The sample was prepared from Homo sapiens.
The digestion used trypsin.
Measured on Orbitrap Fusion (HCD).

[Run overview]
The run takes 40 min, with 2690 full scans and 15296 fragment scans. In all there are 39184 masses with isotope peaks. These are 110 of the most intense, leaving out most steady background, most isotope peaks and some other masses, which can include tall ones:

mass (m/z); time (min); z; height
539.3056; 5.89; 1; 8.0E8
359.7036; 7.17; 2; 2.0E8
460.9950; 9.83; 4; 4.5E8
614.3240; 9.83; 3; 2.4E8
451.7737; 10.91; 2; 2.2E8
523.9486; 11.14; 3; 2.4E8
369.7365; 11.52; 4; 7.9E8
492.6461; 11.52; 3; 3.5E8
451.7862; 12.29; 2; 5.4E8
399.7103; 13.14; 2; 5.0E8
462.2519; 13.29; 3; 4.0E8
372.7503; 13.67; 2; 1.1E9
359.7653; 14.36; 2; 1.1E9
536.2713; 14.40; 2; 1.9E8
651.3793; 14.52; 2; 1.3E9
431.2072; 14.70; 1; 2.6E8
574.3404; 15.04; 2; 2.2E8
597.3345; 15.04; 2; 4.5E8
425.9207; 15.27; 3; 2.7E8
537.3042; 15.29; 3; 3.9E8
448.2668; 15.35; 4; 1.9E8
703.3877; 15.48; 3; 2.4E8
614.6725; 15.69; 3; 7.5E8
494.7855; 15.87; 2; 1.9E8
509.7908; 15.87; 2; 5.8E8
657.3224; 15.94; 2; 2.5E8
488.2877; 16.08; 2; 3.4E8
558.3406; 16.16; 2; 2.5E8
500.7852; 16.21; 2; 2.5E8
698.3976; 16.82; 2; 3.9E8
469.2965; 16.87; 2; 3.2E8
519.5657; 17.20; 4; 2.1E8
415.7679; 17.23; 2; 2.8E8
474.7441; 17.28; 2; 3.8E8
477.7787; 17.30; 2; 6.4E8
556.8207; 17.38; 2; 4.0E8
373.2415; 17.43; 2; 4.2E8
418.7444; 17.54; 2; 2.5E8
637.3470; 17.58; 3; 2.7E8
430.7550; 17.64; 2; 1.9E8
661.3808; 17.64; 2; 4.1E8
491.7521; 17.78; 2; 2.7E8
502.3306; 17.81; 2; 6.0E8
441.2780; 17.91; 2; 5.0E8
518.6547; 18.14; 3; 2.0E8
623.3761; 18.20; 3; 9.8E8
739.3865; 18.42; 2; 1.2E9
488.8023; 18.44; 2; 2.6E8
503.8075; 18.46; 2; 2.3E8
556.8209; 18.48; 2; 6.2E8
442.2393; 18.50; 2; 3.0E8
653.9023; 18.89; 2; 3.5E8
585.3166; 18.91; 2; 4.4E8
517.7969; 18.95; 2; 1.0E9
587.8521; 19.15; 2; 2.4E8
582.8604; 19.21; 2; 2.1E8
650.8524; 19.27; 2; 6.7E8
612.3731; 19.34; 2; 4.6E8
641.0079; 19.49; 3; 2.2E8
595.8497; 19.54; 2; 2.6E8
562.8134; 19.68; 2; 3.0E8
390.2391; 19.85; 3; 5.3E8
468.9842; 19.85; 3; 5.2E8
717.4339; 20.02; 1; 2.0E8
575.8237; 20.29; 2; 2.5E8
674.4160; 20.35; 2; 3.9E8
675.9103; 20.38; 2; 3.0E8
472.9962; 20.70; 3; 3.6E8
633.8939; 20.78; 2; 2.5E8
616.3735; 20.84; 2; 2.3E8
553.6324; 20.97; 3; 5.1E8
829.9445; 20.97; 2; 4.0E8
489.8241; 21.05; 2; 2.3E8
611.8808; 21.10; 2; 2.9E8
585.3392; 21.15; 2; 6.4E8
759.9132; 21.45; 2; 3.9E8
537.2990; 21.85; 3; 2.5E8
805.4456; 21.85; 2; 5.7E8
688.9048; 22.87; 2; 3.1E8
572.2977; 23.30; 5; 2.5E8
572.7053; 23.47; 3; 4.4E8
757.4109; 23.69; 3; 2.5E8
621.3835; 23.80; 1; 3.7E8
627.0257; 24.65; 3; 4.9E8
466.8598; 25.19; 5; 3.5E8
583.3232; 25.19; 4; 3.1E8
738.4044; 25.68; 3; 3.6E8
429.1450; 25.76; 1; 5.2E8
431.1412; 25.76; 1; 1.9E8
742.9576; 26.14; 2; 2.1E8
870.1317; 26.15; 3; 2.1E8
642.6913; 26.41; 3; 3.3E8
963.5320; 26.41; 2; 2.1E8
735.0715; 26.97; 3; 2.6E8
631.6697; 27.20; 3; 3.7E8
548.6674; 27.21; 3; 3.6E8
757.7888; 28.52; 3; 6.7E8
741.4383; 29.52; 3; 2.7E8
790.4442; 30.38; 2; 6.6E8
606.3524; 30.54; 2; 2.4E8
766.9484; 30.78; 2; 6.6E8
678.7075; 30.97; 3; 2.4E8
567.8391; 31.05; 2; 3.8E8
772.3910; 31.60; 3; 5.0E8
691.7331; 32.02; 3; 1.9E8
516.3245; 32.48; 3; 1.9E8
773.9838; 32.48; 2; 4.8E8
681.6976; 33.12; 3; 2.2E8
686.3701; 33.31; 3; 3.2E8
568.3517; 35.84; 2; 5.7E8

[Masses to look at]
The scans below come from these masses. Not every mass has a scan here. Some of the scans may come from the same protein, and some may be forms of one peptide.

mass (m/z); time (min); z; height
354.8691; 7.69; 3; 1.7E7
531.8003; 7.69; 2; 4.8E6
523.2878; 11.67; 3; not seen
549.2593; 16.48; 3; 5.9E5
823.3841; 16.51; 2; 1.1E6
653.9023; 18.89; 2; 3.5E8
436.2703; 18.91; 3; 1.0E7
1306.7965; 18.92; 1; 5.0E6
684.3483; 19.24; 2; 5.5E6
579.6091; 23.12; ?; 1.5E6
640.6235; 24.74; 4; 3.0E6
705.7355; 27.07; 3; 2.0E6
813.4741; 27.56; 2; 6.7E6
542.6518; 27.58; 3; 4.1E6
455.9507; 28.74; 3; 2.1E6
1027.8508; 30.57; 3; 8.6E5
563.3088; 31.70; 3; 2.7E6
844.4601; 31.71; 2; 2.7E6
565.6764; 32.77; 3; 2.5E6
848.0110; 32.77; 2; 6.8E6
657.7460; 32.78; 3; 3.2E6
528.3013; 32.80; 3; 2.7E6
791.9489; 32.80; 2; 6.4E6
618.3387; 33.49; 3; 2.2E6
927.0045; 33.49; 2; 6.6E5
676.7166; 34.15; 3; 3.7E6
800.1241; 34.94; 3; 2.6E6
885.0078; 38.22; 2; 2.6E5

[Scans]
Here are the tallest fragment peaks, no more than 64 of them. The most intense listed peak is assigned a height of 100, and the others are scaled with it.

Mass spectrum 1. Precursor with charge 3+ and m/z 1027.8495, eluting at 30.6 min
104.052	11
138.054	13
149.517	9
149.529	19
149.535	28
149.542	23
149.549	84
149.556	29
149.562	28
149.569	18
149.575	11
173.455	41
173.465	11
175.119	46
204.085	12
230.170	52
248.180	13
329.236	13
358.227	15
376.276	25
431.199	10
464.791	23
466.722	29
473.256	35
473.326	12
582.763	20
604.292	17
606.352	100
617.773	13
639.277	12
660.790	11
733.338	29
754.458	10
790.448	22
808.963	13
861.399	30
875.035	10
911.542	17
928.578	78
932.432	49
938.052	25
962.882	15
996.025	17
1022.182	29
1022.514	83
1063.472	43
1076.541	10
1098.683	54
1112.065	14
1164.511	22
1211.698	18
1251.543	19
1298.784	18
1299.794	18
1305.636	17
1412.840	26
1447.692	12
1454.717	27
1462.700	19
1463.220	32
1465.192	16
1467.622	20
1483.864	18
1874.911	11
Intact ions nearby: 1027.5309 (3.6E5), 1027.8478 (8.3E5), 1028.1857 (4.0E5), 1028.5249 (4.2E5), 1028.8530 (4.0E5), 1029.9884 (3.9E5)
Assignments: 175.119 = y1 | 928.578 = y6 | 464.791 = y6^2+ | 1098.683 = y8 | 1298.784 = y10 | 1412.840 = y11 | 1483.864 = y12 | 358.227 = b1 | 473.256 = b2 | 604.292 = b3 | 733.338 = b4 | 861.399 = b5 | 932.432 = b6 | 1063.472 = b7 | 1164.511 = b8 | 1251.543 = b9 | 1467.622 = b11 | 911.542 = y6-NH3 | 1022.182 = precursor-NH3^3+ | 754.458 = internal PALK(tmt)D | 104.052 = immonium M | 230.170 = cleaved tag | 1022.514 = precursor-NH3^3+ M+1 | 1299.794 = y10 M+1
Call: (tmt)-QDMEQAMTSSEMANSLGLPALK(tmt)DR
Confidence in the match: firm, 99%
From: ADP-ribosylation factor-like protein 1 (ARL1, P40616)

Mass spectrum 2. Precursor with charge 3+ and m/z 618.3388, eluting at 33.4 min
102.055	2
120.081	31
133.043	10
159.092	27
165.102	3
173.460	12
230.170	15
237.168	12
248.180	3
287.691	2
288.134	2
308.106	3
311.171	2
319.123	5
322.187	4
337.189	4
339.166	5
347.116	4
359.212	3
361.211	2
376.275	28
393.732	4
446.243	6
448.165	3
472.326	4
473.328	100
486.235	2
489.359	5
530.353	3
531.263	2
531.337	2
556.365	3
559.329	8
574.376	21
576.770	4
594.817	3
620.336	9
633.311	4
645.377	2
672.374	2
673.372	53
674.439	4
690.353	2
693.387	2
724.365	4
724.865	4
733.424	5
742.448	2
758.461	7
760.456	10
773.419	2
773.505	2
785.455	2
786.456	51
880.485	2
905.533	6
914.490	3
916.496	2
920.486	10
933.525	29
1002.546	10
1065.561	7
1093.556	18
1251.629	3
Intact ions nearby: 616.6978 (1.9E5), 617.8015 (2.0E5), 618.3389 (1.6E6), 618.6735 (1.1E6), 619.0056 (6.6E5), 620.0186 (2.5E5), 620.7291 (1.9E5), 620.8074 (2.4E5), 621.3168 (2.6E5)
Assignments: 376.275 = y1 | 473.328 = y2 | 237.168 = y2^2+ | 574.376 = y3 | 287.691 = y3^2+ | 760.456 = y4 | 920.486 = y5 | 359.212 = b1 | 446.243 = b2 | 559.329 = b3 | 673.372 = b4 | 786.456 = b5 | 933.525 = b6 | 1093.556 = b7 | 556.365 = y3-H2O | 742.448 = y4-H2O | 916.496 = b6-NH3 | 531.337 = a3 | 645.377 = a4 | 758.461 = a5 | 905.533 = a6 | 1065.561 = a7 | 288.134 = internal WT | 308.106 = internal FC(cam) | 319.123 = internal C(cam)W-CO | 347.116 = internal C(cam)W | 448.165 = internal C(cam)WT | 102.055 = immonium E | 120.081 = immonium F | 133.043 = immonium C(cam) | 159.092 = immonium W | 230.170 = cleaved tag
Call: (tmt)-ESINLFC(cam)WTPK(tmt)
Confidence in the match: firm, 99%
From: TBC domain-containing protein kinase-like protein (TBCK, Q8TEA7)

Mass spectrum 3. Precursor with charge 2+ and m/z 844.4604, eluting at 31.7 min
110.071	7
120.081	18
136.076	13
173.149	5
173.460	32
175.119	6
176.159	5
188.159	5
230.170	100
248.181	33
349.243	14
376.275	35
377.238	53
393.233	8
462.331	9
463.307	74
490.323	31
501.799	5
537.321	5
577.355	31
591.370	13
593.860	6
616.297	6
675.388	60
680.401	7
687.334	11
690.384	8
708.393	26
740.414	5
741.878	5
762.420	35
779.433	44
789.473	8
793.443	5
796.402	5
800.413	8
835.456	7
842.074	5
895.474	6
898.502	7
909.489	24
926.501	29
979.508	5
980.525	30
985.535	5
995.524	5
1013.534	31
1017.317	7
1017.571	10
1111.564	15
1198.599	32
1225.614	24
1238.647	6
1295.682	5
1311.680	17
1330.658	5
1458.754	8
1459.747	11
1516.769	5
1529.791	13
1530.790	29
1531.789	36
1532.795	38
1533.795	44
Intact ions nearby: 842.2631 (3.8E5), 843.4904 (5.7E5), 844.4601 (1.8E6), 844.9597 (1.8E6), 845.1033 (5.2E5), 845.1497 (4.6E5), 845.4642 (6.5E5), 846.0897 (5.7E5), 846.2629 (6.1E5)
Assignments: 376.275 = y1 | 463.307 = y2 | 675.388 = y4 | 762.420 = y5 | 909.489 = y6 | 980.525 = y7 | 1111.564 = y8 | 1198.599 = y9 | 1311.680 = y10 | 377.238 = b1 | 490.323 = b2 | 577.355 = b3 | 708.393 = b4 | 779.433 = b5 | 926.501 = b6 | 1013.534 = b7 | 1225.614 = b9 | 690.384 = b4-H2O | 995.524 = b7-H2O | 349.243 = a1 | 462.331 = a2 | 680.401 = a4 | 898.502 = a6 | 985.535 = a7 | 835.456 = precursor-H2O^2+ | 120.081 = immonium F | 230.170 = cleaved tag
Call: (tmt)-FISMAFSPDSK(tmt)
Confidence in the match: firm, 99%
From: Cilia- and flagella-associated protein 57 (CFAP57, Q96MR6)

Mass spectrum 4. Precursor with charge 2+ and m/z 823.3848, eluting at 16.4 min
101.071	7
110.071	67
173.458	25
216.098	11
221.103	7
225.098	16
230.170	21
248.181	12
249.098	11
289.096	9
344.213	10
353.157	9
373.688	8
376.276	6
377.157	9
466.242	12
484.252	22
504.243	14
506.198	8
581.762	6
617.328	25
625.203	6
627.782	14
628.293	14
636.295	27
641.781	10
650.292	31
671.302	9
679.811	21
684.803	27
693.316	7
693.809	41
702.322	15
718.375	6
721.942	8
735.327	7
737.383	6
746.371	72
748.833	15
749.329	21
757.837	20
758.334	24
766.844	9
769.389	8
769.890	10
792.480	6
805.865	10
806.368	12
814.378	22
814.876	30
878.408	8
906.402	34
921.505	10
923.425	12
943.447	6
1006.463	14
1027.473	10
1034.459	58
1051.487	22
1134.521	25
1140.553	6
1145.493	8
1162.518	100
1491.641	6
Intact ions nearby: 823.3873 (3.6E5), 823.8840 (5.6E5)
Assignments: 484.252 = y4 | 344.213 = b1 | 504.243 = b2 | 617.328 = b3 | 746.371 = b4 | 906.402 = b5 | 1034.459 = b6 | 1162.518 = b7 | 650.292 = b8^2+ | 693.809 = b9^2+ | 757.837 = b10^2+ | 466.242 = y4-H2O | 1145.493 = b7-NH3 | 641.781 = b8-NH3^2+ | 684.803 = b9-H2O^2+ | 748.833 = b10-H2O^2+ | 749.329 = b10-NH3^2+ | 718.375 = a4 | 878.408 = a5 | 1006.463 = a6 | 1134.521 = a7 | 814.378 = precursor-H2O^2+ | 814.876 = precursor-NH3^2+ | 216.098 = internal SQ | 225.098 = internal HS | 289.096 = internal C(cam)Q | 353.157 = internal QHS | 101.071 = immonium Q | 110.071 = immonium H | 230.170 = cleaved tag | 758.334 = b10^2+ M+1
Call: (tmt)-NC(cam)LEC(cam)QQHSQL
Confidence in the match: firm, 99%
From: Lipopolysaccharide-responsive and beige-like anchor protein (LRBA, P50851)

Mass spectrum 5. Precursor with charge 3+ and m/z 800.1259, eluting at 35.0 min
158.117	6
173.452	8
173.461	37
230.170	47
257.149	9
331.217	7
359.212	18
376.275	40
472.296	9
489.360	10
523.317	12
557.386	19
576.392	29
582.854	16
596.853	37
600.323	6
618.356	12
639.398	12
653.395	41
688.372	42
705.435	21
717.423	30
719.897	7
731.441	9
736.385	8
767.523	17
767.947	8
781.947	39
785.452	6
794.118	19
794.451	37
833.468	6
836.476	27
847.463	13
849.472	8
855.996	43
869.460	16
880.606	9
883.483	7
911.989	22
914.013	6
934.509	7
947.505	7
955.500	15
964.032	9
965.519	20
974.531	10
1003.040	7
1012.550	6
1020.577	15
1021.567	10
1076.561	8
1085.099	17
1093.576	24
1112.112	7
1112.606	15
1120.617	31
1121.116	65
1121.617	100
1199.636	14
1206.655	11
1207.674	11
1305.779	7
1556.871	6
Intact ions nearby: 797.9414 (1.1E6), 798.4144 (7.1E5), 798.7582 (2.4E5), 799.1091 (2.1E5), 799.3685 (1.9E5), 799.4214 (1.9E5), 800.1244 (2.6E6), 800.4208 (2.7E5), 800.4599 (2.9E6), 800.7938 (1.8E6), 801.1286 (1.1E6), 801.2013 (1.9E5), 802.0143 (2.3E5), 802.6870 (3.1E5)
Assignments: 376.275 = y1 | 489.360 = y2 | 576.392 = y3 | 705.435 = y4 | 836.476 = y5 | 965.519 = y6 | 1093.576 = y7 | 1206.655 = y8 | 855.996 = y10^2+ | 964.032 = y12^2+ | 1020.577 = y13^2+ | 359.212 = b1 | 472.296 = b2 | 688.372 = b4 | 523.317 = b5^2+ | 596.853 = b6^2+ | 1305.779 = b7 | 653.395 = b7^2+ | 717.423 = b8^2+ | 781.947 = b9^2+ | 847.463 = b10^2+ | 911.989 = b11^2+ | 955.500 = b12^2+ | 947.505 = y6-H2O | 1003.040 = b13-H2O^2+ | 331.217 = a1 | 794.118 = precursor-H2O^3+ | 794.451 = precursor-NH3^3+ | 230.170 = cleaved tag
Call: (tmt)-ELTDK(tmt)FIQEMESLK(tmt)
Confidence in the match: good, 90%
From: Cilia- and flagella-associated protein 57 (CFAP57, Q96MR6)

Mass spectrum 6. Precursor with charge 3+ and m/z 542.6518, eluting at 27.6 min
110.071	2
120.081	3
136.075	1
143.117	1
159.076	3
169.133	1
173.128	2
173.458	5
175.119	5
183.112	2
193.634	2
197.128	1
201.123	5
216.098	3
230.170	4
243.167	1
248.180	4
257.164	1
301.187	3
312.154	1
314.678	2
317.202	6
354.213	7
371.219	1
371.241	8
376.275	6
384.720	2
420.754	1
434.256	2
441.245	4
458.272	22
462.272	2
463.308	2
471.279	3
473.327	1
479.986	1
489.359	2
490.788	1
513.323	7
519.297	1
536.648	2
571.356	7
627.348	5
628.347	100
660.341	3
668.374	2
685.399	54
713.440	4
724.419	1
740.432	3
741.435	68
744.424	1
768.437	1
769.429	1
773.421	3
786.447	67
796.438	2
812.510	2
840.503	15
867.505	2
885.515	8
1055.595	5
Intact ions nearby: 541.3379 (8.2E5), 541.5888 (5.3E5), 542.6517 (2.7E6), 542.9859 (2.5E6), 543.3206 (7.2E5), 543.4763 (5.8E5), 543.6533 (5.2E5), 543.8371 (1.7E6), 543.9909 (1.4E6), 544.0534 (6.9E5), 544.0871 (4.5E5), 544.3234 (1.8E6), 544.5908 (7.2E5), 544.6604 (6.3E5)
Assignments: 175.119 = y1 | 371.241 = y3 | 458.272 = y4 | 571.356 = y5 | 685.399 = y7 | 786.447 = y8 | 885.515 = y9 | 317.202 = b1 | 513.323 = b3 | 628.347 = b4 | 741.435 = b5 | 840.503 = b6 | 1055.595 = b9 | 257.164 = y2-NH3 | 354.213 = y3-NH3 | 441.245 = y4-NH3 | 668.374 = y7-NH3 | 768.437 = y8-H2O | 384.720 = y8-H2O^2+ | 867.505 = y9-H2O | 434.256 = y9-H2O^2+ | 713.440 = a5 | 812.510 = a6 | 536.648 = precursor-H2O^3+ | 159.076 = internal TG | 169.133 = internal PV-CO | 173.128 = internal VT-CO | 183.112 = internal VT-H2O | 197.128 = internal PV | 201.123 = internal VT | 216.098 = internal TGG | 312.154 = internal PVD | 230.170 = cleaved tag
Call: (tmt)-SPVDIVTGGISPVR
Confidence in the match: firm, 99%
From: Lipopolysaccharide-responsive and beige-like anchor protein (LRBA, P50851)

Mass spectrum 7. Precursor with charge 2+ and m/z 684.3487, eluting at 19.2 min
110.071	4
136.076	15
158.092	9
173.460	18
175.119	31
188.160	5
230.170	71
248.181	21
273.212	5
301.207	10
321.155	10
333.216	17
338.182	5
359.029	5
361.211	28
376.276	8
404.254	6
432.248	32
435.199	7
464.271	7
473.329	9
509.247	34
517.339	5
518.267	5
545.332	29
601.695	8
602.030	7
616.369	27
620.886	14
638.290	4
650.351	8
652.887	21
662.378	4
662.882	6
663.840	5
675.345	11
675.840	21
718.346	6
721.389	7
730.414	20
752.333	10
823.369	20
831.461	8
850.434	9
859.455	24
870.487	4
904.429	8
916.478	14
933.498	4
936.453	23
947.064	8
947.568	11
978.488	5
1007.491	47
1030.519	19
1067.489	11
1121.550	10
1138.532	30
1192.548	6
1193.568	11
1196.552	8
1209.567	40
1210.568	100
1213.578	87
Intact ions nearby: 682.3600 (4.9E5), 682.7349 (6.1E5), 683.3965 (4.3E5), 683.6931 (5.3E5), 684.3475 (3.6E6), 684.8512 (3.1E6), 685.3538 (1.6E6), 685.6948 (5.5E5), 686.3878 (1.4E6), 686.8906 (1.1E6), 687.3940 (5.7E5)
Assignments: 175.119 = y1 | 338.182 = y2 | 509.247 = y4 | 638.290 = y5 | 752.333 = y6 | 823.369 = y7 | 936.453 = y8 | 1007.491 = y9 | 361.211 = b1 | 432.248 = b2 | 545.332 = b3 | 616.369 = b4 | 730.414 = b5 | 859.455 = b6 | 916.478 = b7 | 1030.519 = b8 | 158.092 = y1-NH3 | 321.155 = y2-NH3 | 435.199 = y3-NH3 | 333.216 = a1 | 404.254 = a2 | 517.339 = a3 | 831.461 = a6 | 675.345 = precursor-H2O^2+ | 675.840 = precursor-NH3^2+ | 136.076 = immonium Y | 230.170 = cleaved tag
Call: (tmt)-MALANEGNYR
Confidence in the match: firm, 99%
From: Glutamine-dependent NAD(+) synthetase (NADSYN1, Q6IA69)

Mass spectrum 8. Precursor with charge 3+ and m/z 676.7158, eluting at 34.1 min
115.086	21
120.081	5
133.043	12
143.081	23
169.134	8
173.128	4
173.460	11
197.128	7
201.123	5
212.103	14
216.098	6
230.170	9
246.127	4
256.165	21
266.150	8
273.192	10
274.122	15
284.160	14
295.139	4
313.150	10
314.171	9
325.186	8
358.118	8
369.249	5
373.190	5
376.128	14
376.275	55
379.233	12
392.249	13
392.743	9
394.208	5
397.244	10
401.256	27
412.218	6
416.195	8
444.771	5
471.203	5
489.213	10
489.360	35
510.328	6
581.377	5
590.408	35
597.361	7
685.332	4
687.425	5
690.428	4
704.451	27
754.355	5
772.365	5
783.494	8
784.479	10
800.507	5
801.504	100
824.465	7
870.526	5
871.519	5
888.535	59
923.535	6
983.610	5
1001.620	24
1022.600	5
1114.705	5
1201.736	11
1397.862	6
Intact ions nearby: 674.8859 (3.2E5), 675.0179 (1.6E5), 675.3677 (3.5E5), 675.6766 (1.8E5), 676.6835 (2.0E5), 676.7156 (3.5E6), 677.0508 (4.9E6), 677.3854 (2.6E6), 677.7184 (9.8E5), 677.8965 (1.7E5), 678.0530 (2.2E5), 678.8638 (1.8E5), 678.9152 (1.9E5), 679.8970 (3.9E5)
Assignments: nothing assigned
Call: unknown

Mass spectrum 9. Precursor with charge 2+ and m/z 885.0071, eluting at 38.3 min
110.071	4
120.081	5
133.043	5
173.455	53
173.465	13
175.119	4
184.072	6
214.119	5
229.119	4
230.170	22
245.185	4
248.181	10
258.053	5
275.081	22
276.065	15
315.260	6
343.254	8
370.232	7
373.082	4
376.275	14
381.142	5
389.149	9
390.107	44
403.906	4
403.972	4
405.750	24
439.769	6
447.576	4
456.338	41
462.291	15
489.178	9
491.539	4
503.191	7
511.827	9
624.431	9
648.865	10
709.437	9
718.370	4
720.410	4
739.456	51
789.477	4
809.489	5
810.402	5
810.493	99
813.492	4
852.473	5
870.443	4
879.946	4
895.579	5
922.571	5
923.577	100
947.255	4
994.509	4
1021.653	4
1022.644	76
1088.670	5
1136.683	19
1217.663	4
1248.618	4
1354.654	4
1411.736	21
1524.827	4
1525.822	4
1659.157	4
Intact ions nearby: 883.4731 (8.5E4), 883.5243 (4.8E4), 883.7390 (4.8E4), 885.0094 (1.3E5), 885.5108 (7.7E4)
Assignments: 245.185 = y2 | 343.254 = b1 | 456.338 = b2 | 624.431 = b4 | 739.456 = b5 | 810.493 = b6 | 923.577 = b7 | 1022.644 = b8 | 1136.683 = b9 | 1411.736 = b11 | 1524.827 = b12 | 315.260 = a1 | 895.579 = a7 | 214.119 = internal VN | 229.119 = internal DL | 275.081 = internal NC(cam) | 276.065 = internal C(cam)D | 389.149 = internal C(cam)DL | 390.107 = internal NC(cam)D | 489.178 = internal VNC(cam)D | 503.191 = internal NC(cam)DL | 133.043 = immonium C(cam) | 230.170 = cleaved tag | 1525.822 = b12 M+1
Call: (tmt)-LLPADALVNC(cam)DLLL
Confidence in the match: firm, 99%
From: TBC1 domain family member 4 (TBC1D4, O60343)

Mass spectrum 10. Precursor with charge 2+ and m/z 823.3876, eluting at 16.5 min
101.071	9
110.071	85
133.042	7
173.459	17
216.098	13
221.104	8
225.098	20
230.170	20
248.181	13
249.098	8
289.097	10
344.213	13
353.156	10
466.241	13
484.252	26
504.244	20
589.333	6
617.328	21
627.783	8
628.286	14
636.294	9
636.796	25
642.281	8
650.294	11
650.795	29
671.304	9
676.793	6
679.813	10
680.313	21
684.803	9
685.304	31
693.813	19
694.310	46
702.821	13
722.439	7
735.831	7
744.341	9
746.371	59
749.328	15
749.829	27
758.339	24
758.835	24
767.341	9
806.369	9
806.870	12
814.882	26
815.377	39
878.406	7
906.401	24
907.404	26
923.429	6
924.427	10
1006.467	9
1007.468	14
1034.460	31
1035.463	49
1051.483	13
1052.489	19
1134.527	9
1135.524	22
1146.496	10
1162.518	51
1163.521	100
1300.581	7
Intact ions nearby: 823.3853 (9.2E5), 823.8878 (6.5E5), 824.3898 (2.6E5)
Same precursor as scan 4 and at about the same time. Recurring here: scan 4's b3, b4, b5, b6, b7, b8^2+, b9^2+ and y4.
Assignments: 484.252 = y4 | 344.213 = b1 | 504.244 = b2 | 617.328 = b3 | 746.371 = b4 | 906.401 = b5 | 1034.460 = b6 | 1162.518 = b7 | 650.294 = b8^2+ | 693.813 = b9^2+ | 466.241 = y4-H2O | 684.803 = b9-H2O^2+ | 749.328 = b10-NH3^2+ | 589.333 = a3 | 878.406 = a5 | 1006.467 = a6 | 1134.527 = a7 | 353.156 = internal QHS | 101.071 = immonium Q | 110.071 = immonium H | 133.042 = immonium C(cam) | 230.170 = cleaved tag | 749.829 = b10-NH3^2+ M+1 | 907.404 = b5 M+1
Call: (tmt)-NC(cam)LEC(cam)QQHSQL
Confidence in the match: firm, 99%
From: Lipopolysaccharide-responsive and beige-like anchor protein (LRBA, P50851)

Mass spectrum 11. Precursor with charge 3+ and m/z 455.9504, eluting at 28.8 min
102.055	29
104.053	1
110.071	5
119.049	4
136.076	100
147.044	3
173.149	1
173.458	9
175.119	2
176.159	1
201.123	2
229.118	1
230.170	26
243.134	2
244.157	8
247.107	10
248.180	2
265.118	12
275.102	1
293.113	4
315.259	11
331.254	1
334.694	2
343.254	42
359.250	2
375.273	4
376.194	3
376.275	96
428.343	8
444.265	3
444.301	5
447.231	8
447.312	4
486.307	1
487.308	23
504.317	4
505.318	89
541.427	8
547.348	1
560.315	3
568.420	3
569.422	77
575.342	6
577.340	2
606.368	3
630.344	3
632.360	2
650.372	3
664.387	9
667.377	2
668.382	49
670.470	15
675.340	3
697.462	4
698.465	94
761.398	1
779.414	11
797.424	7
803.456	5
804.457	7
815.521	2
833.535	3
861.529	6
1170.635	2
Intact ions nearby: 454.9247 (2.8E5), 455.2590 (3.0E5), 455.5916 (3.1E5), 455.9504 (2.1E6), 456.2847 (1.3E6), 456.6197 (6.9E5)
Assignments: 376.275 = y1 | 505.318 = y2 | 668.382 = y3 | 334.694 = y3^2+ | 797.424 = y4 | 343.254 = b1 | 569.422 = b3 | 698.465 = b4 | 861.529 = b5 | 359.250 = y1-NH3 | 487.308 = y2-H2O | 244.157 = y2-H2O^2+ | 650.372 = y3-H2O | 779.414 = y4-H2O | 315.259 = a1 | 428.343 = a2 | 541.427 = a3 | 670.470 = a4 | 833.535 = a5 | 243.134 = internal LE | 265.118 = internal EY-CO | 275.102 = internal EY-H2O | 293.113 = internal EY | 102.055 = immonium E | 136.076 = immonium Y | 230.170 = cleaved tag
Call: (tmt)-LLLEYEK(tmt)
Confidence in the match: good, 95%
From: Cilia- and flagella-associated protein 57 (CFAP57, Q96MR6) (or a close relative)
Probable co-eluting peptide: (tmt)-LTMLDIASNR, 3+, precursor 454.92. Ions: 175.119 = y1 | 376.194 = y3 | 444.301 = b2 | 447.231 = y4 | 560.315 = y5 | 575.342 = b3 | 675.340 = y6 | 803.456 = b5

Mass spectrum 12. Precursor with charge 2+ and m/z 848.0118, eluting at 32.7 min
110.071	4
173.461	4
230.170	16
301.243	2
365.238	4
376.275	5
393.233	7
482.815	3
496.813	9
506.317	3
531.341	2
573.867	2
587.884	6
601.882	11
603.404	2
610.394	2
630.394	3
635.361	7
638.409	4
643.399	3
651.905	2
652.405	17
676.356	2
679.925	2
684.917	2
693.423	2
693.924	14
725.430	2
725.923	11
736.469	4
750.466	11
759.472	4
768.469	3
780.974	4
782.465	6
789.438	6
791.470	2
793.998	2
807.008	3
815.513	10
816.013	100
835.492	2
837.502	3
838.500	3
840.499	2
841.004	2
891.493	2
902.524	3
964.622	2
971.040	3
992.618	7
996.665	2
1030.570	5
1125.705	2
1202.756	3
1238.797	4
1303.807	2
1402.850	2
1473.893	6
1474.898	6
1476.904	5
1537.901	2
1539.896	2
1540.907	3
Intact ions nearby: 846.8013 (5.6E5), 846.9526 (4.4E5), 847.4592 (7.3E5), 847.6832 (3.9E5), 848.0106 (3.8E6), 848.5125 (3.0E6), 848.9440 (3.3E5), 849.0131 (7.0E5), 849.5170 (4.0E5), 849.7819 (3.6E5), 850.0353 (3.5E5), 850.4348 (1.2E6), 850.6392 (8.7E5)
Assignments: 651.905 = y9^2+ | 393.233 = b1 | 506.317 = b2 | 635.361 = b3 | 992.618 = b4 | 1202.756 = b6 | 601.882 = b6^2+ | 1303.807 = b7 | 652.405 = b7^2+ | 725.923 = b8^2+ | 782.465 = b9^2+ | 996.665 = y7-CH4SO | 1125.705 = y8-CH4SO | 1238.797 = y9-CH4SO | 643.399 = b7-H2O^2+ | 365.238 = a1 | 964.622 = a4 | 816.013 = precursor-CH4SO^2+ | 230.170 = cleaved tag
Call: (tmt)-YLEK(tmt)PITM(ox)LL
Confidence in the match: firm, 99%
From: Dihydrolipoyllysine-residue acetyltransferase component of pyruvate dehydrogenase complex, mitochondrial (DLAT, P10515)

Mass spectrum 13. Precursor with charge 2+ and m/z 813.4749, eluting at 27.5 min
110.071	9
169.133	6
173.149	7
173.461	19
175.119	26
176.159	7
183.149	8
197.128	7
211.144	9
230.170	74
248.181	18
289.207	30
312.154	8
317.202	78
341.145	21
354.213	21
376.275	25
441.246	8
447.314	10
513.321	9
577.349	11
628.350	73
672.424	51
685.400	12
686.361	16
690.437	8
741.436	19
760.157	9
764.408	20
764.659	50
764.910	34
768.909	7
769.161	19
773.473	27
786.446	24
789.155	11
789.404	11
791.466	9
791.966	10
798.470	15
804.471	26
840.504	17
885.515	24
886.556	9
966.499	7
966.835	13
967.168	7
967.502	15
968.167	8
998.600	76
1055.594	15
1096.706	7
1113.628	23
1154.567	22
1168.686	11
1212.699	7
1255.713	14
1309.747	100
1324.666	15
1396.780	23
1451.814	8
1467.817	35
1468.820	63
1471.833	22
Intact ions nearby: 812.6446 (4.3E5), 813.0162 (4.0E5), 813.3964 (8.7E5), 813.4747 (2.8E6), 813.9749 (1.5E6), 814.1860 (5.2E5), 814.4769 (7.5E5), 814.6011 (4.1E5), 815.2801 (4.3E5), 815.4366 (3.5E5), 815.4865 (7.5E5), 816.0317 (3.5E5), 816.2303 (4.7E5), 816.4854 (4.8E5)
Same neutral mass as scan 6, in a different charge state and at about the same time. Shared peaks include scan 6's b4, b5, b6, b9, y1, y7, y8 and y9.
Assignments: 175.119 = y1 | 685.400 = y7 | 786.446 = y8 | 885.515 = y9 | 998.600 = y10 | 1113.628 = y11 | 1212.699 = y12 | 1309.747 = y13 | 317.202 = b1 | 513.321 = b3 | 628.350 = b4 | 741.436 = b5 | 840.504 = b6 | 1055.594 = b9 | 1168.686 = b10 | 1255.713 = b11 | 354.213 = y3-NH3 | 441.246 = y4-NH3 | 289.207 = a1 | 804.471 = precursor-H2O^2+ | 169.133 = internal PV-CO | 197.128 = internal PV | 312.154 = internal PVD | 230.170 = cleaved tag
Call: (tmt)-SPVDIVTGGISPVR
Confidence in the match: firm, 99%
From: Lipopolysaccharide-responsive and beige-like anchor protein (LRBA, P50851)

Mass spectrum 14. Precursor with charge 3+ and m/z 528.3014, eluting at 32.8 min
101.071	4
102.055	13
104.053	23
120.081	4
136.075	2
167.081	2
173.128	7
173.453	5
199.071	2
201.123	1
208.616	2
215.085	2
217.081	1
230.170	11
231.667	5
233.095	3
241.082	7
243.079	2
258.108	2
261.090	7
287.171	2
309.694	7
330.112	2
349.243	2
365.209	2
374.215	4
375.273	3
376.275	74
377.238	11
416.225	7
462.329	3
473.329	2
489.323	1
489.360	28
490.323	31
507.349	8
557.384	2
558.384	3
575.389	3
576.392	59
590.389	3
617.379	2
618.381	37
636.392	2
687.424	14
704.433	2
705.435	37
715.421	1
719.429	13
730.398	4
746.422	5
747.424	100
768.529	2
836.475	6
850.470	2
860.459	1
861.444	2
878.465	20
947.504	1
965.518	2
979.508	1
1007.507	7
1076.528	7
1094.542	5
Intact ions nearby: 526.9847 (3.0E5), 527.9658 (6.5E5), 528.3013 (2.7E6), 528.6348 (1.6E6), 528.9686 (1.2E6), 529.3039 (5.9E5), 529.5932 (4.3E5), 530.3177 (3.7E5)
Against scan 5, the neutral mass is about 815.47 Da lighter. Shared peaks include scan 5's y1, y2, y3, y4, y5 and y6.
Assignments: 376.275 = y1 | 489.360 = y2 | 576.392 = y3 | 705.435 = y4 | 836.475 = y5 | 965.518 = y6 | 377.238 = b1 | 490.323 = b2 | 618.381 = b3 | 747.424 = b4 | 878.465 = b5 | 1007.507 = b6 | 1094.542 = b7 | 558.384 = y3-H2O | 687.424 = y4-H2O | 947.504 = y6-H2O | 730.398 = b4-NH3 | 860.459 = b5-H2O | 861.444 = b5-NH3 | 1076.528 = b7-H2O | 349.243 = a1 | 462.329 = a2 | 590.389 = a3 | 719.429 = a4 | 850.470 = a5 | 979.508 = a6 | 173.128 = internal SL-CO | 199.071 = internal ES-H2O | 201.123 = internal SL | 217.081 = internal ES | 233.095 = internal EM-CO | 243.079 = internal EM-H2O | 258.108 = internal QE | 261.090 = internal EM | 101.071 = immonium Q | 102.055 = immonium E | 104.053 = immonium M | 120.081 = immonium F | 230.170 = cleaved tag
Call: (tmt)-FIQEMESLK(tmt)
Confidence in the match: firm, 99%
From: Cilia- and flagella-associated protein 57 (CFAP57, Q96MR6)

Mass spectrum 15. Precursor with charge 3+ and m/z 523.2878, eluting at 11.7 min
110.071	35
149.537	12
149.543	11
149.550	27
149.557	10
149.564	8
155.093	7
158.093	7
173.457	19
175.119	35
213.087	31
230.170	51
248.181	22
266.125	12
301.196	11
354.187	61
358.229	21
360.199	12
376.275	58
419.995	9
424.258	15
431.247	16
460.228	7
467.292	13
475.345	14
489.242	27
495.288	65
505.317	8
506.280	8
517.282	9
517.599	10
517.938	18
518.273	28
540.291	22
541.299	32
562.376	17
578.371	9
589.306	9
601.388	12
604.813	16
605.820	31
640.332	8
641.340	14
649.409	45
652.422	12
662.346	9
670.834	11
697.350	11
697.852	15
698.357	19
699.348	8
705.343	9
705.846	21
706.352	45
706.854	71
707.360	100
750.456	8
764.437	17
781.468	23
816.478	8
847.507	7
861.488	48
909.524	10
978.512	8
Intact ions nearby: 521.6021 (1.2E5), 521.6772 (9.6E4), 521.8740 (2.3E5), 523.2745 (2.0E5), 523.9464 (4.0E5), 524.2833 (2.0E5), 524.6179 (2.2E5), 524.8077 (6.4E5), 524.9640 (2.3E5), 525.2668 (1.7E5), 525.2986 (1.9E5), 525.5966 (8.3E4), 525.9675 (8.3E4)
Assignments: 376.275 = y1 | 475.345 = y2 | 562.376 = y3 | 649.409 = y4 | 764.437 = y5 | 861.488 = y6 | 431.247 = y6^2+ | 605.820 = y9^2+ | 358.229 = b1 | 495.288 = b2 | 354.187 = b4^2+ | 460.228 = b6^2+ | 467.292 = a2 | 517.282 = precursor-H2O^3+ | 213.087 = internal PD | 110.071 = immonium H | 230.170 = cleaved tag
Call: (tmt)-QHPDPDSSVK(tmt)
Confidence in the match: firm, 99%
From: Lipopolysaccharide-responsive and beige-like anchor protein (LRBA, P50851)

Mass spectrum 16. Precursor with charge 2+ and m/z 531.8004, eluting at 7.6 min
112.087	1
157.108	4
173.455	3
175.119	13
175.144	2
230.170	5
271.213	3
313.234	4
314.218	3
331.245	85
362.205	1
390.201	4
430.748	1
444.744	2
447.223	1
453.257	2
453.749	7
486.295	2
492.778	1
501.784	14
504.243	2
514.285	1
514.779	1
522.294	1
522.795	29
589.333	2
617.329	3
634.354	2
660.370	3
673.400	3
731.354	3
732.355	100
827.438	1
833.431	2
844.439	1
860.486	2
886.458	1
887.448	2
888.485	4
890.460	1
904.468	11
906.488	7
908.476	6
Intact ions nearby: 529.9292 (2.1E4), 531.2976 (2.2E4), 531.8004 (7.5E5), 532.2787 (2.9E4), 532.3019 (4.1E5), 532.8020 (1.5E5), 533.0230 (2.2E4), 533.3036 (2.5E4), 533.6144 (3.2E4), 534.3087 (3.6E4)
Assignments: 175.119 = y1 | 673.400 = y6 | 390.201 = b1 | 504.243 = b2 | 617.329 = b3 | 888.485 = b6 | 157.108 = y1-H2O | 362.205 = a1 | 589.333 = a3 | 860.486 = a6 | 522.795 = precursor-H2O^2+ | 112.087 = immonium R-NH3 | 230.170 = cleaved tag
Call: (tmt)-C(cam)NLALSR
Confidence in the match: good, 90%
From: Growth arrest-specific protein 1 (GAS1, P54826)

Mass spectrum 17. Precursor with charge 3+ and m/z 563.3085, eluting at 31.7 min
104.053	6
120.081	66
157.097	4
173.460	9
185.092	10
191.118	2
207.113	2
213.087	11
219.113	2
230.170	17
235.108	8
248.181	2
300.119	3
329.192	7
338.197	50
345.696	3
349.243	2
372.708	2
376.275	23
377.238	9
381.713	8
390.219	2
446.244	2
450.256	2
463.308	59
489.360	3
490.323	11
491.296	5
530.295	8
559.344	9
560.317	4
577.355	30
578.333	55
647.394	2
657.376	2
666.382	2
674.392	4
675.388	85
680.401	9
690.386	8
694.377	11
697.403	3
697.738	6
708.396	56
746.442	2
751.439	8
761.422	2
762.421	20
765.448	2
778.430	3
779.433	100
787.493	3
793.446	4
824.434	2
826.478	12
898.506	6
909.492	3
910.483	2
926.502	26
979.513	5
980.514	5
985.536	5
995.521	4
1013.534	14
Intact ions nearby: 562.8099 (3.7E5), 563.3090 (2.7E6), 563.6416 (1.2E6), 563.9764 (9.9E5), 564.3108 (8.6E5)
Same neutral mass as scan 3, at another charge and at about the same time. Shared peaks include that scan's b5, b6, b7, y1, y2, y4, y5 and y6.
Assignments: 376.275 = y1 | 463.308 = y2 | 578.333 = y3 | 675.388 = y4 | 338.197 = y4^2+ | 762.421 = y5 | 381.713 = y5^2+ | 909.492 = y6 | 377.238 = b1 | 490.323 = b2 | 577.355 = b3 | 708.396 = b4 | 779.433 = b5 | 926.502 = b6 | 1013.534 = b7 | 657.376 = y4-H2O | 329.192 = y4-H2O^2+ | 372.708 = y5-H2O^2+ | 446.244 = y6-H2O^2+ | 559.344 = b3-H2O | 690.386 = b4-H2O | 761.422 = b5-H2O | 995.521 = b7-H2O | 349.243 = a1 | 680.401 = a4 | 751.439 = a5 | 898.506 = a6 | 985.536 = a7 | 157.097 = internal SP-CO | 185.092 = internal SP | 191.118 = internal AF-CO | 207.113 = internal FS-CO | 213.087 = internal PD | 219.113 = internal AF | 235.108 = internal FS | 300.119 = internal SPD | 104.053 = immonium M | 120.081 = immonium F | 230.170 = cleaved tag
Call: (tmt)-FISMAFSPDSK(tmt)
Confidence in the match: firm, 99%
From: Cilia- and flagella-associated protein 57 (CFAP57, Q96MR6)

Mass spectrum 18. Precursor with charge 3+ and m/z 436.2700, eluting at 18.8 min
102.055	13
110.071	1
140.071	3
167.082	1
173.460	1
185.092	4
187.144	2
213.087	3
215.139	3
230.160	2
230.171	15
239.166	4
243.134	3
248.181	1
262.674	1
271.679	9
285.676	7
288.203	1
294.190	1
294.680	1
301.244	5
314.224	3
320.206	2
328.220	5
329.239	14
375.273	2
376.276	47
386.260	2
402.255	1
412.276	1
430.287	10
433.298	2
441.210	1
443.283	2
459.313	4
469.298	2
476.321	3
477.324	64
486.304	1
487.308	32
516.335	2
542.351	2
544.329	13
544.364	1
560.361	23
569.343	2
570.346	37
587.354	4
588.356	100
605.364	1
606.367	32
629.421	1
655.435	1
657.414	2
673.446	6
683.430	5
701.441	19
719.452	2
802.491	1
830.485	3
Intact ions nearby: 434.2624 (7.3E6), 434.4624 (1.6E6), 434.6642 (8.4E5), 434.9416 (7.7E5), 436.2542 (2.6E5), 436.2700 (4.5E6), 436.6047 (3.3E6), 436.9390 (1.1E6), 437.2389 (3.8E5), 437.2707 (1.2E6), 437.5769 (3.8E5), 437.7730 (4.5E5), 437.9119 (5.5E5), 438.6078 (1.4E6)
Assignments: 376.276 = y1 | 477.324 = y2 | 239.166 = y2^2+ | 606.367 = y3 | 719.452 = y4 | 329.239 = b1 | 430.287 = b2 | 487.308 = b3 | 588.356 = b4 | 701.441 = b5 | 830.485 = b6 | 230.160 = y2-H2O^2+ | 294.680 = y3-H2O^2+ | 802.491 = y5-H2O | 412.276 = b2-H2O | 469.298 = b3-H2O | 570.346 = b4-H2O | 683.430 = b5-H2O | 301.244 = a1 | 459.313 = a3 | 560.361 = a4 | 673.446 = a5 | 187.144 = internal TL-CO | 215.139 = internal TL | 243.134 = internal LE | 102.055 = immonium E | 230.171 = cleaved tag
Call: (tmt)-VTGTLETK(tmt)
Confidence in the match: firm, 99%
From: Non-selective voltage-gated ion channel VDAC2 (VDAC2, P45880)

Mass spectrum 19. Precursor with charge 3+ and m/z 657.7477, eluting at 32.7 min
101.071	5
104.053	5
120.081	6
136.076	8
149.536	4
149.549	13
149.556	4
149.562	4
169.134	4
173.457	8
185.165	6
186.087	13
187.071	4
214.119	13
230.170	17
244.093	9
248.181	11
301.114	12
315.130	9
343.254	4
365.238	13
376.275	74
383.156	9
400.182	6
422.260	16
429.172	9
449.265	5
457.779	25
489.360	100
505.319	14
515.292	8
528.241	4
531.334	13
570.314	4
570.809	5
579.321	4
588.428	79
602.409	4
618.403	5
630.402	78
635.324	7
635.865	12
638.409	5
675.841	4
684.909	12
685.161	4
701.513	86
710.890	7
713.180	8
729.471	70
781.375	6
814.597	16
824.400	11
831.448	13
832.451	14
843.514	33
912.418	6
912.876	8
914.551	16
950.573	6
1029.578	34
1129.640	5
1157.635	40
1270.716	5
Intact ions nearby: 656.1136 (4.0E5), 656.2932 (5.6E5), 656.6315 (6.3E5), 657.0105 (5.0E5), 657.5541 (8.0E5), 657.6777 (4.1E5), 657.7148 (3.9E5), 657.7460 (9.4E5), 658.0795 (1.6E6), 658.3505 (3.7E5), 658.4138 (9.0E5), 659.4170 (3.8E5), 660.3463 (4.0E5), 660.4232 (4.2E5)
Assignments: 376.275 = y1 | 489.360 = y2 | 588.428 = y3 | 701.513 = y4 | 814.597 = y5 | 343.254 = b1 | 531.334 = b3 | 630.402 = b4 | 729.471 = b5 | 843.514 = b6 | 914.551 = b7 | 1029.578 = b8 | 1157.635 = b9 | 1270.716 = b10 | 602.409 = a4 | 1129.640 = a9 | 186.087 = internal NA | 187.071 = internal AD | 214.119 = internal VN | 244.093 = internal DQ | 301.114 = internal NAD | 315.130 = internal ADQ | 400.182 = internal VNAD | 429.172 = internal NADQ | 101.071 = immonium Q | 230.170 = cleaved tag
Call: (tmt)-LSTVVNADQILVIK(tmt)
Confidence in the match: firm, 99%
From: ATP-binding cassette sub-family B member 6 (ABCB6, Q9NP58)

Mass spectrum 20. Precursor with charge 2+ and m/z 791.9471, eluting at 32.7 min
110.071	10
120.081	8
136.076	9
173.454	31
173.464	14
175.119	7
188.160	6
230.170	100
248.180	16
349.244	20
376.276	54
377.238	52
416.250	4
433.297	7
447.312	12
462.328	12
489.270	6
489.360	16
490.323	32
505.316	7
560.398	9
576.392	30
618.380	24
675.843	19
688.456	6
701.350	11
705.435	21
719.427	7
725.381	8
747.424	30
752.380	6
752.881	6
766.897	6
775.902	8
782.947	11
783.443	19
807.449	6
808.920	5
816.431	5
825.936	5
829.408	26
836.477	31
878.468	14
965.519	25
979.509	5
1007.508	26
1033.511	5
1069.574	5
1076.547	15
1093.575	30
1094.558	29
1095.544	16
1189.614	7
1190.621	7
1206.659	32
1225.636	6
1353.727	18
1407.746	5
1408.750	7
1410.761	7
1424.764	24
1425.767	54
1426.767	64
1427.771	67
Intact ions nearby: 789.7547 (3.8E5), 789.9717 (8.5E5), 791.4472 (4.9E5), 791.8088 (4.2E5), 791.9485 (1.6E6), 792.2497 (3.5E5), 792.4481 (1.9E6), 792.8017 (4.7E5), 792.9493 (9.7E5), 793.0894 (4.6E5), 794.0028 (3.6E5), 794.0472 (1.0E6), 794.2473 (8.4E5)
Same neutral mass as scan 14, at another charge and at about the same time. Recurring here: scan 14's b5, b6, y1, y2, y3, y4, y5 and y6.
Assignments: 376.276 = y1 | 489.360 = y2 | 576.392 = y3 | 705.435 = y4 | 836.477 = y5 | 965.519 = y6 | 1093.575 = y7 | 1206.659 = y8 | 377.238 = b1 | 490.323 = b2 | 618.380 = b3 | 747.424 = b4 | 878.468 = b5 | 1007.508 = b6 | 1189.614 = b8-H2O | 349.244 = a1 | 462.328 = a2 | 719.427 = a4 | 979.509 = a6 | 782.947 = precursor-H2O^2+ | 783.443 = precursor-NH3^2+ | 120.081 = immonium F | 230.170 = cleaved tag | 1190.621 = b8-H2O M+1
Call: (tmt)-FIQEMESLK(tmt)
Confidence in the match: firm, 99%
From: Cilia- and flagella-associated protein 57 (CFAP57, Q96MR6)

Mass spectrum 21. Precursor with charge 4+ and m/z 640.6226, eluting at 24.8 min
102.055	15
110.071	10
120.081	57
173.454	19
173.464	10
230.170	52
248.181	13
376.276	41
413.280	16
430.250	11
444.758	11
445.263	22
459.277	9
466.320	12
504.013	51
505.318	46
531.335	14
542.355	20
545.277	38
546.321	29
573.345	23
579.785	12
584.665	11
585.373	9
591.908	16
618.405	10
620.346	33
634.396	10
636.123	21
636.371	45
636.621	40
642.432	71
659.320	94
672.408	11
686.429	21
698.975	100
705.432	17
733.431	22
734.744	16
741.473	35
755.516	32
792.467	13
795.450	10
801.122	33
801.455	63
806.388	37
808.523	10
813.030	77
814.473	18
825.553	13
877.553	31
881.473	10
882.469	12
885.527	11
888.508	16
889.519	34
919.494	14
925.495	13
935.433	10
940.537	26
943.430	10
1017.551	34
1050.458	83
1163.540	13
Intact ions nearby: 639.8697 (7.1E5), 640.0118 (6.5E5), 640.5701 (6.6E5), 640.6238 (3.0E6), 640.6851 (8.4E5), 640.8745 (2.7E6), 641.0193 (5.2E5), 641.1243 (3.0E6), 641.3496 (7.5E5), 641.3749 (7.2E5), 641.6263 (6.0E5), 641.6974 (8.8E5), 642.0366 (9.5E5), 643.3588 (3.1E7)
Assignments: 376.276 = y1 | 825.553 = y5 | 413.280 = y5^2+ | 591.908 = y6^2+ | 642.432 = y7^2+ | 698.975 = y8^2+ | 466.320 = y8^3+ | 755.516 = y9^2+ | 504.013 = y9^3+ | 813.030 = y10^2+ | 542.355 = y10^3+ | 877.553 = y11^2+ | 585.373 = y11^3+ | 634.396 = y12^3+ | 672.408 = y13^3+ | 430.250 = b2 | 545.277 = b3 | 659.320 = b4 | 806.388 = b5 | 935.433 = b6 | 1050.458 = b7 | 1163.540 = b8 | 808.523 = y5-NH3 | 636.123 = precursor-H2O^4+ | 636.371 = precursor-NH3^4+ | 102.055 = immonium E | 120.081 = immonium F | 230.170 = cleaved tag | 636.621 = precursor-NH3^4+ M+1
Call: (tmt)-AEDNFEDIITK(tmt)PPVRK(tmt)
Confidence in the match: firm, 99%
From: Cytoplasmic dynein 1 light intermediate chain 1 (DYNC1LI1, Q9Y6G9)

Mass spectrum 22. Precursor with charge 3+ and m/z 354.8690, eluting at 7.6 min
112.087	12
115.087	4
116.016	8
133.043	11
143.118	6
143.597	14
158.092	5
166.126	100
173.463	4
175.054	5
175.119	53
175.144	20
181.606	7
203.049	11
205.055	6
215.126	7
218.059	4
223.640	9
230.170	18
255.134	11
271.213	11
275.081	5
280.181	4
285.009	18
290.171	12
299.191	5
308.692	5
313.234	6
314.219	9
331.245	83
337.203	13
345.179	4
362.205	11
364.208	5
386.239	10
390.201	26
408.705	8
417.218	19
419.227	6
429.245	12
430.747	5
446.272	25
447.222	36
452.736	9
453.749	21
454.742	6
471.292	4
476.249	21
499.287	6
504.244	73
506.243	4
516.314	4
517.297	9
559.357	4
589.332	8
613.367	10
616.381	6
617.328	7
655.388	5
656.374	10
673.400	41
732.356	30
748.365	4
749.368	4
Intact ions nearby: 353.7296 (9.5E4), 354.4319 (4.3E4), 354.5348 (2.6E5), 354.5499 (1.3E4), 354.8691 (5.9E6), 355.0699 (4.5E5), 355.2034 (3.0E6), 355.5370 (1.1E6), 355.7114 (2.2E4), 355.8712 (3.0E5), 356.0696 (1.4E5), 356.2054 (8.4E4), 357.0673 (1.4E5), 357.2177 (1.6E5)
The same neutral mass as scan 16, at another charge and at about the same time. The peaks in common include that scan's b1, b2, b3, y1 and y6.
Assignments: 175.119 = y1 | 446.272 = y4 | 223.640 = y4^2+ | 559.357 = y5 | 280.181 = y5^2+ | 673.400 = y6 | 337.203 = y6^2+ | 390.201 = b1 | 504.244 = b2 | 617.328 = b3 | 158.092 = y1-NH3 | 429.245 = y4-NH3 | 215.126 = y4-NH3^2+ | 655.388 = y6-H2O | 656.374 = y6-NH3 | 362.205 = a1 | 476.249 = a2 | 589.332 = a3 | 112.087 = immonium R-NH3 | 133.043 = immonium C(cam) | 230.170 = cleaved tag
Call: (tmt)-C(cam)NLALSR
Confidence in the match: good, 90%
From: Growth arrest-specific protein 1 (GAS1, P54826)

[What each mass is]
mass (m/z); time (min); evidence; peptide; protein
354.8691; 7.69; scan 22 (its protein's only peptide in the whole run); (tmt)-C(cam)NLALSR; GAS1 (rests on one peptide)
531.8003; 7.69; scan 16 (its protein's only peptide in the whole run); (tmt)-C(cam)NLALSR; GAS1 (rests on one peptide)
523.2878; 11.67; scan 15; (tmt)-QHPDPDSSVK(tmt); LRBA
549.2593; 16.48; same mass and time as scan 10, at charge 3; (tmt)-NC(cam)LEC(cam)QQHSQL; LRBA
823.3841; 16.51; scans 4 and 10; (tmt)-NC(cam)LEC(cam)QQHSQL; LRBA
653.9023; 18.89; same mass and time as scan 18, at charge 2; (tmt)-VTGTLETK(tmt); VDAC2
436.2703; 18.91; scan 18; (tmt)-VTGTLETK(tmt); VDAC2
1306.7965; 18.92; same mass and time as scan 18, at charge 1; (tmt)-VTGTLETK(tmt); VDAC2
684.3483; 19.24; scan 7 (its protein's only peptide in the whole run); (tmt)-MALANEGNYR; NADSYN1 (rests on one peptide)
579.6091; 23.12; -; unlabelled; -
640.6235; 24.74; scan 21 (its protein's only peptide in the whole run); (tmt)-AEDNFEDIITK(tmt)PPVRK(tmt); DYNC1LI1 (rests on one peptide)
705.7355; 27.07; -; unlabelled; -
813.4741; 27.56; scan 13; (tmt)-SPVDIVTGGISPVR; LRBA
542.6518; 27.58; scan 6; (tmt)-SPVDIVTGGISPVR; LRBA
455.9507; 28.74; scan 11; (tmt)-LLLEYEK(tmt); CFAP57 (or a close relative)
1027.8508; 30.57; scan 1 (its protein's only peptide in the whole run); (tmt)-QDMEQAMTSSEMANSLGLPALK(tmt)DR; ARL1 (rests on one peptide)
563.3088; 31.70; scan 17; (tmt)-FISMAFSPDSK(tmt); CFAP57
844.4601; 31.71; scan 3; (tmt)-FISMAFSPDSK(tmt); CFAP57
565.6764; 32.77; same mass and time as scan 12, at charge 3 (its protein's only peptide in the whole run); (tmt)-YLEK(tmt)PITM(ox)LL; DLAT (rests on one peptide)
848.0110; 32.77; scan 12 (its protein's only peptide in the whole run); (tmt)-YLEK(tmt)PITM(ox)LL; DLAT (rests on one peptide)
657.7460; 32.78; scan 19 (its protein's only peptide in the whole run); (tmt)-LSTVVNADQILVIK(tmt); ABCB6 (rests on one peptide)
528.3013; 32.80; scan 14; (tmt)-FIQEMESLK(tmt); CFAP57
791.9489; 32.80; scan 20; (tmt)-FIQEMESLK(tmt); CFAP57
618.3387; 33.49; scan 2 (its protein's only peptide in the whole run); (tmt)-ESINLFC(cam)WTPK(tmt); TBCK (rests on one peptide)
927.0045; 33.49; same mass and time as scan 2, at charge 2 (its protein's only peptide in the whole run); (tmt)-ESINLFC(cam)WTPK(tmt); TBCK (rests on one peptide)
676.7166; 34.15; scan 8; unlabelled; -
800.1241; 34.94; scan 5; (tmt)-ELTDK(tmt)FIQEMESLK(tmt); CFAP57
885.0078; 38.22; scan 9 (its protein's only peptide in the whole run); (tmt)-LLPADALVNC(cam)DLLL; TBC1D4 (rests on one peptide)

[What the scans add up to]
- Scans 3, 5, 11, 14, 17 and 20: 4 peptides of Cilia- and flagella-associated protein 57 (CFAP57, Q96MR6). These scans cover residues 110-120, 732-745 and 788-794 of its 1250 residues. 1 of the peptides could also come from a close relative.
- Scans 4, 6, 10, 13 and 15: 3 peptides of Lipopolysaccharide-responsive and beige-like anchor protein (LRBA, P50851). These scans cover residues 803-812, 1454-1464 and 1488-1501 of its 2863 residues.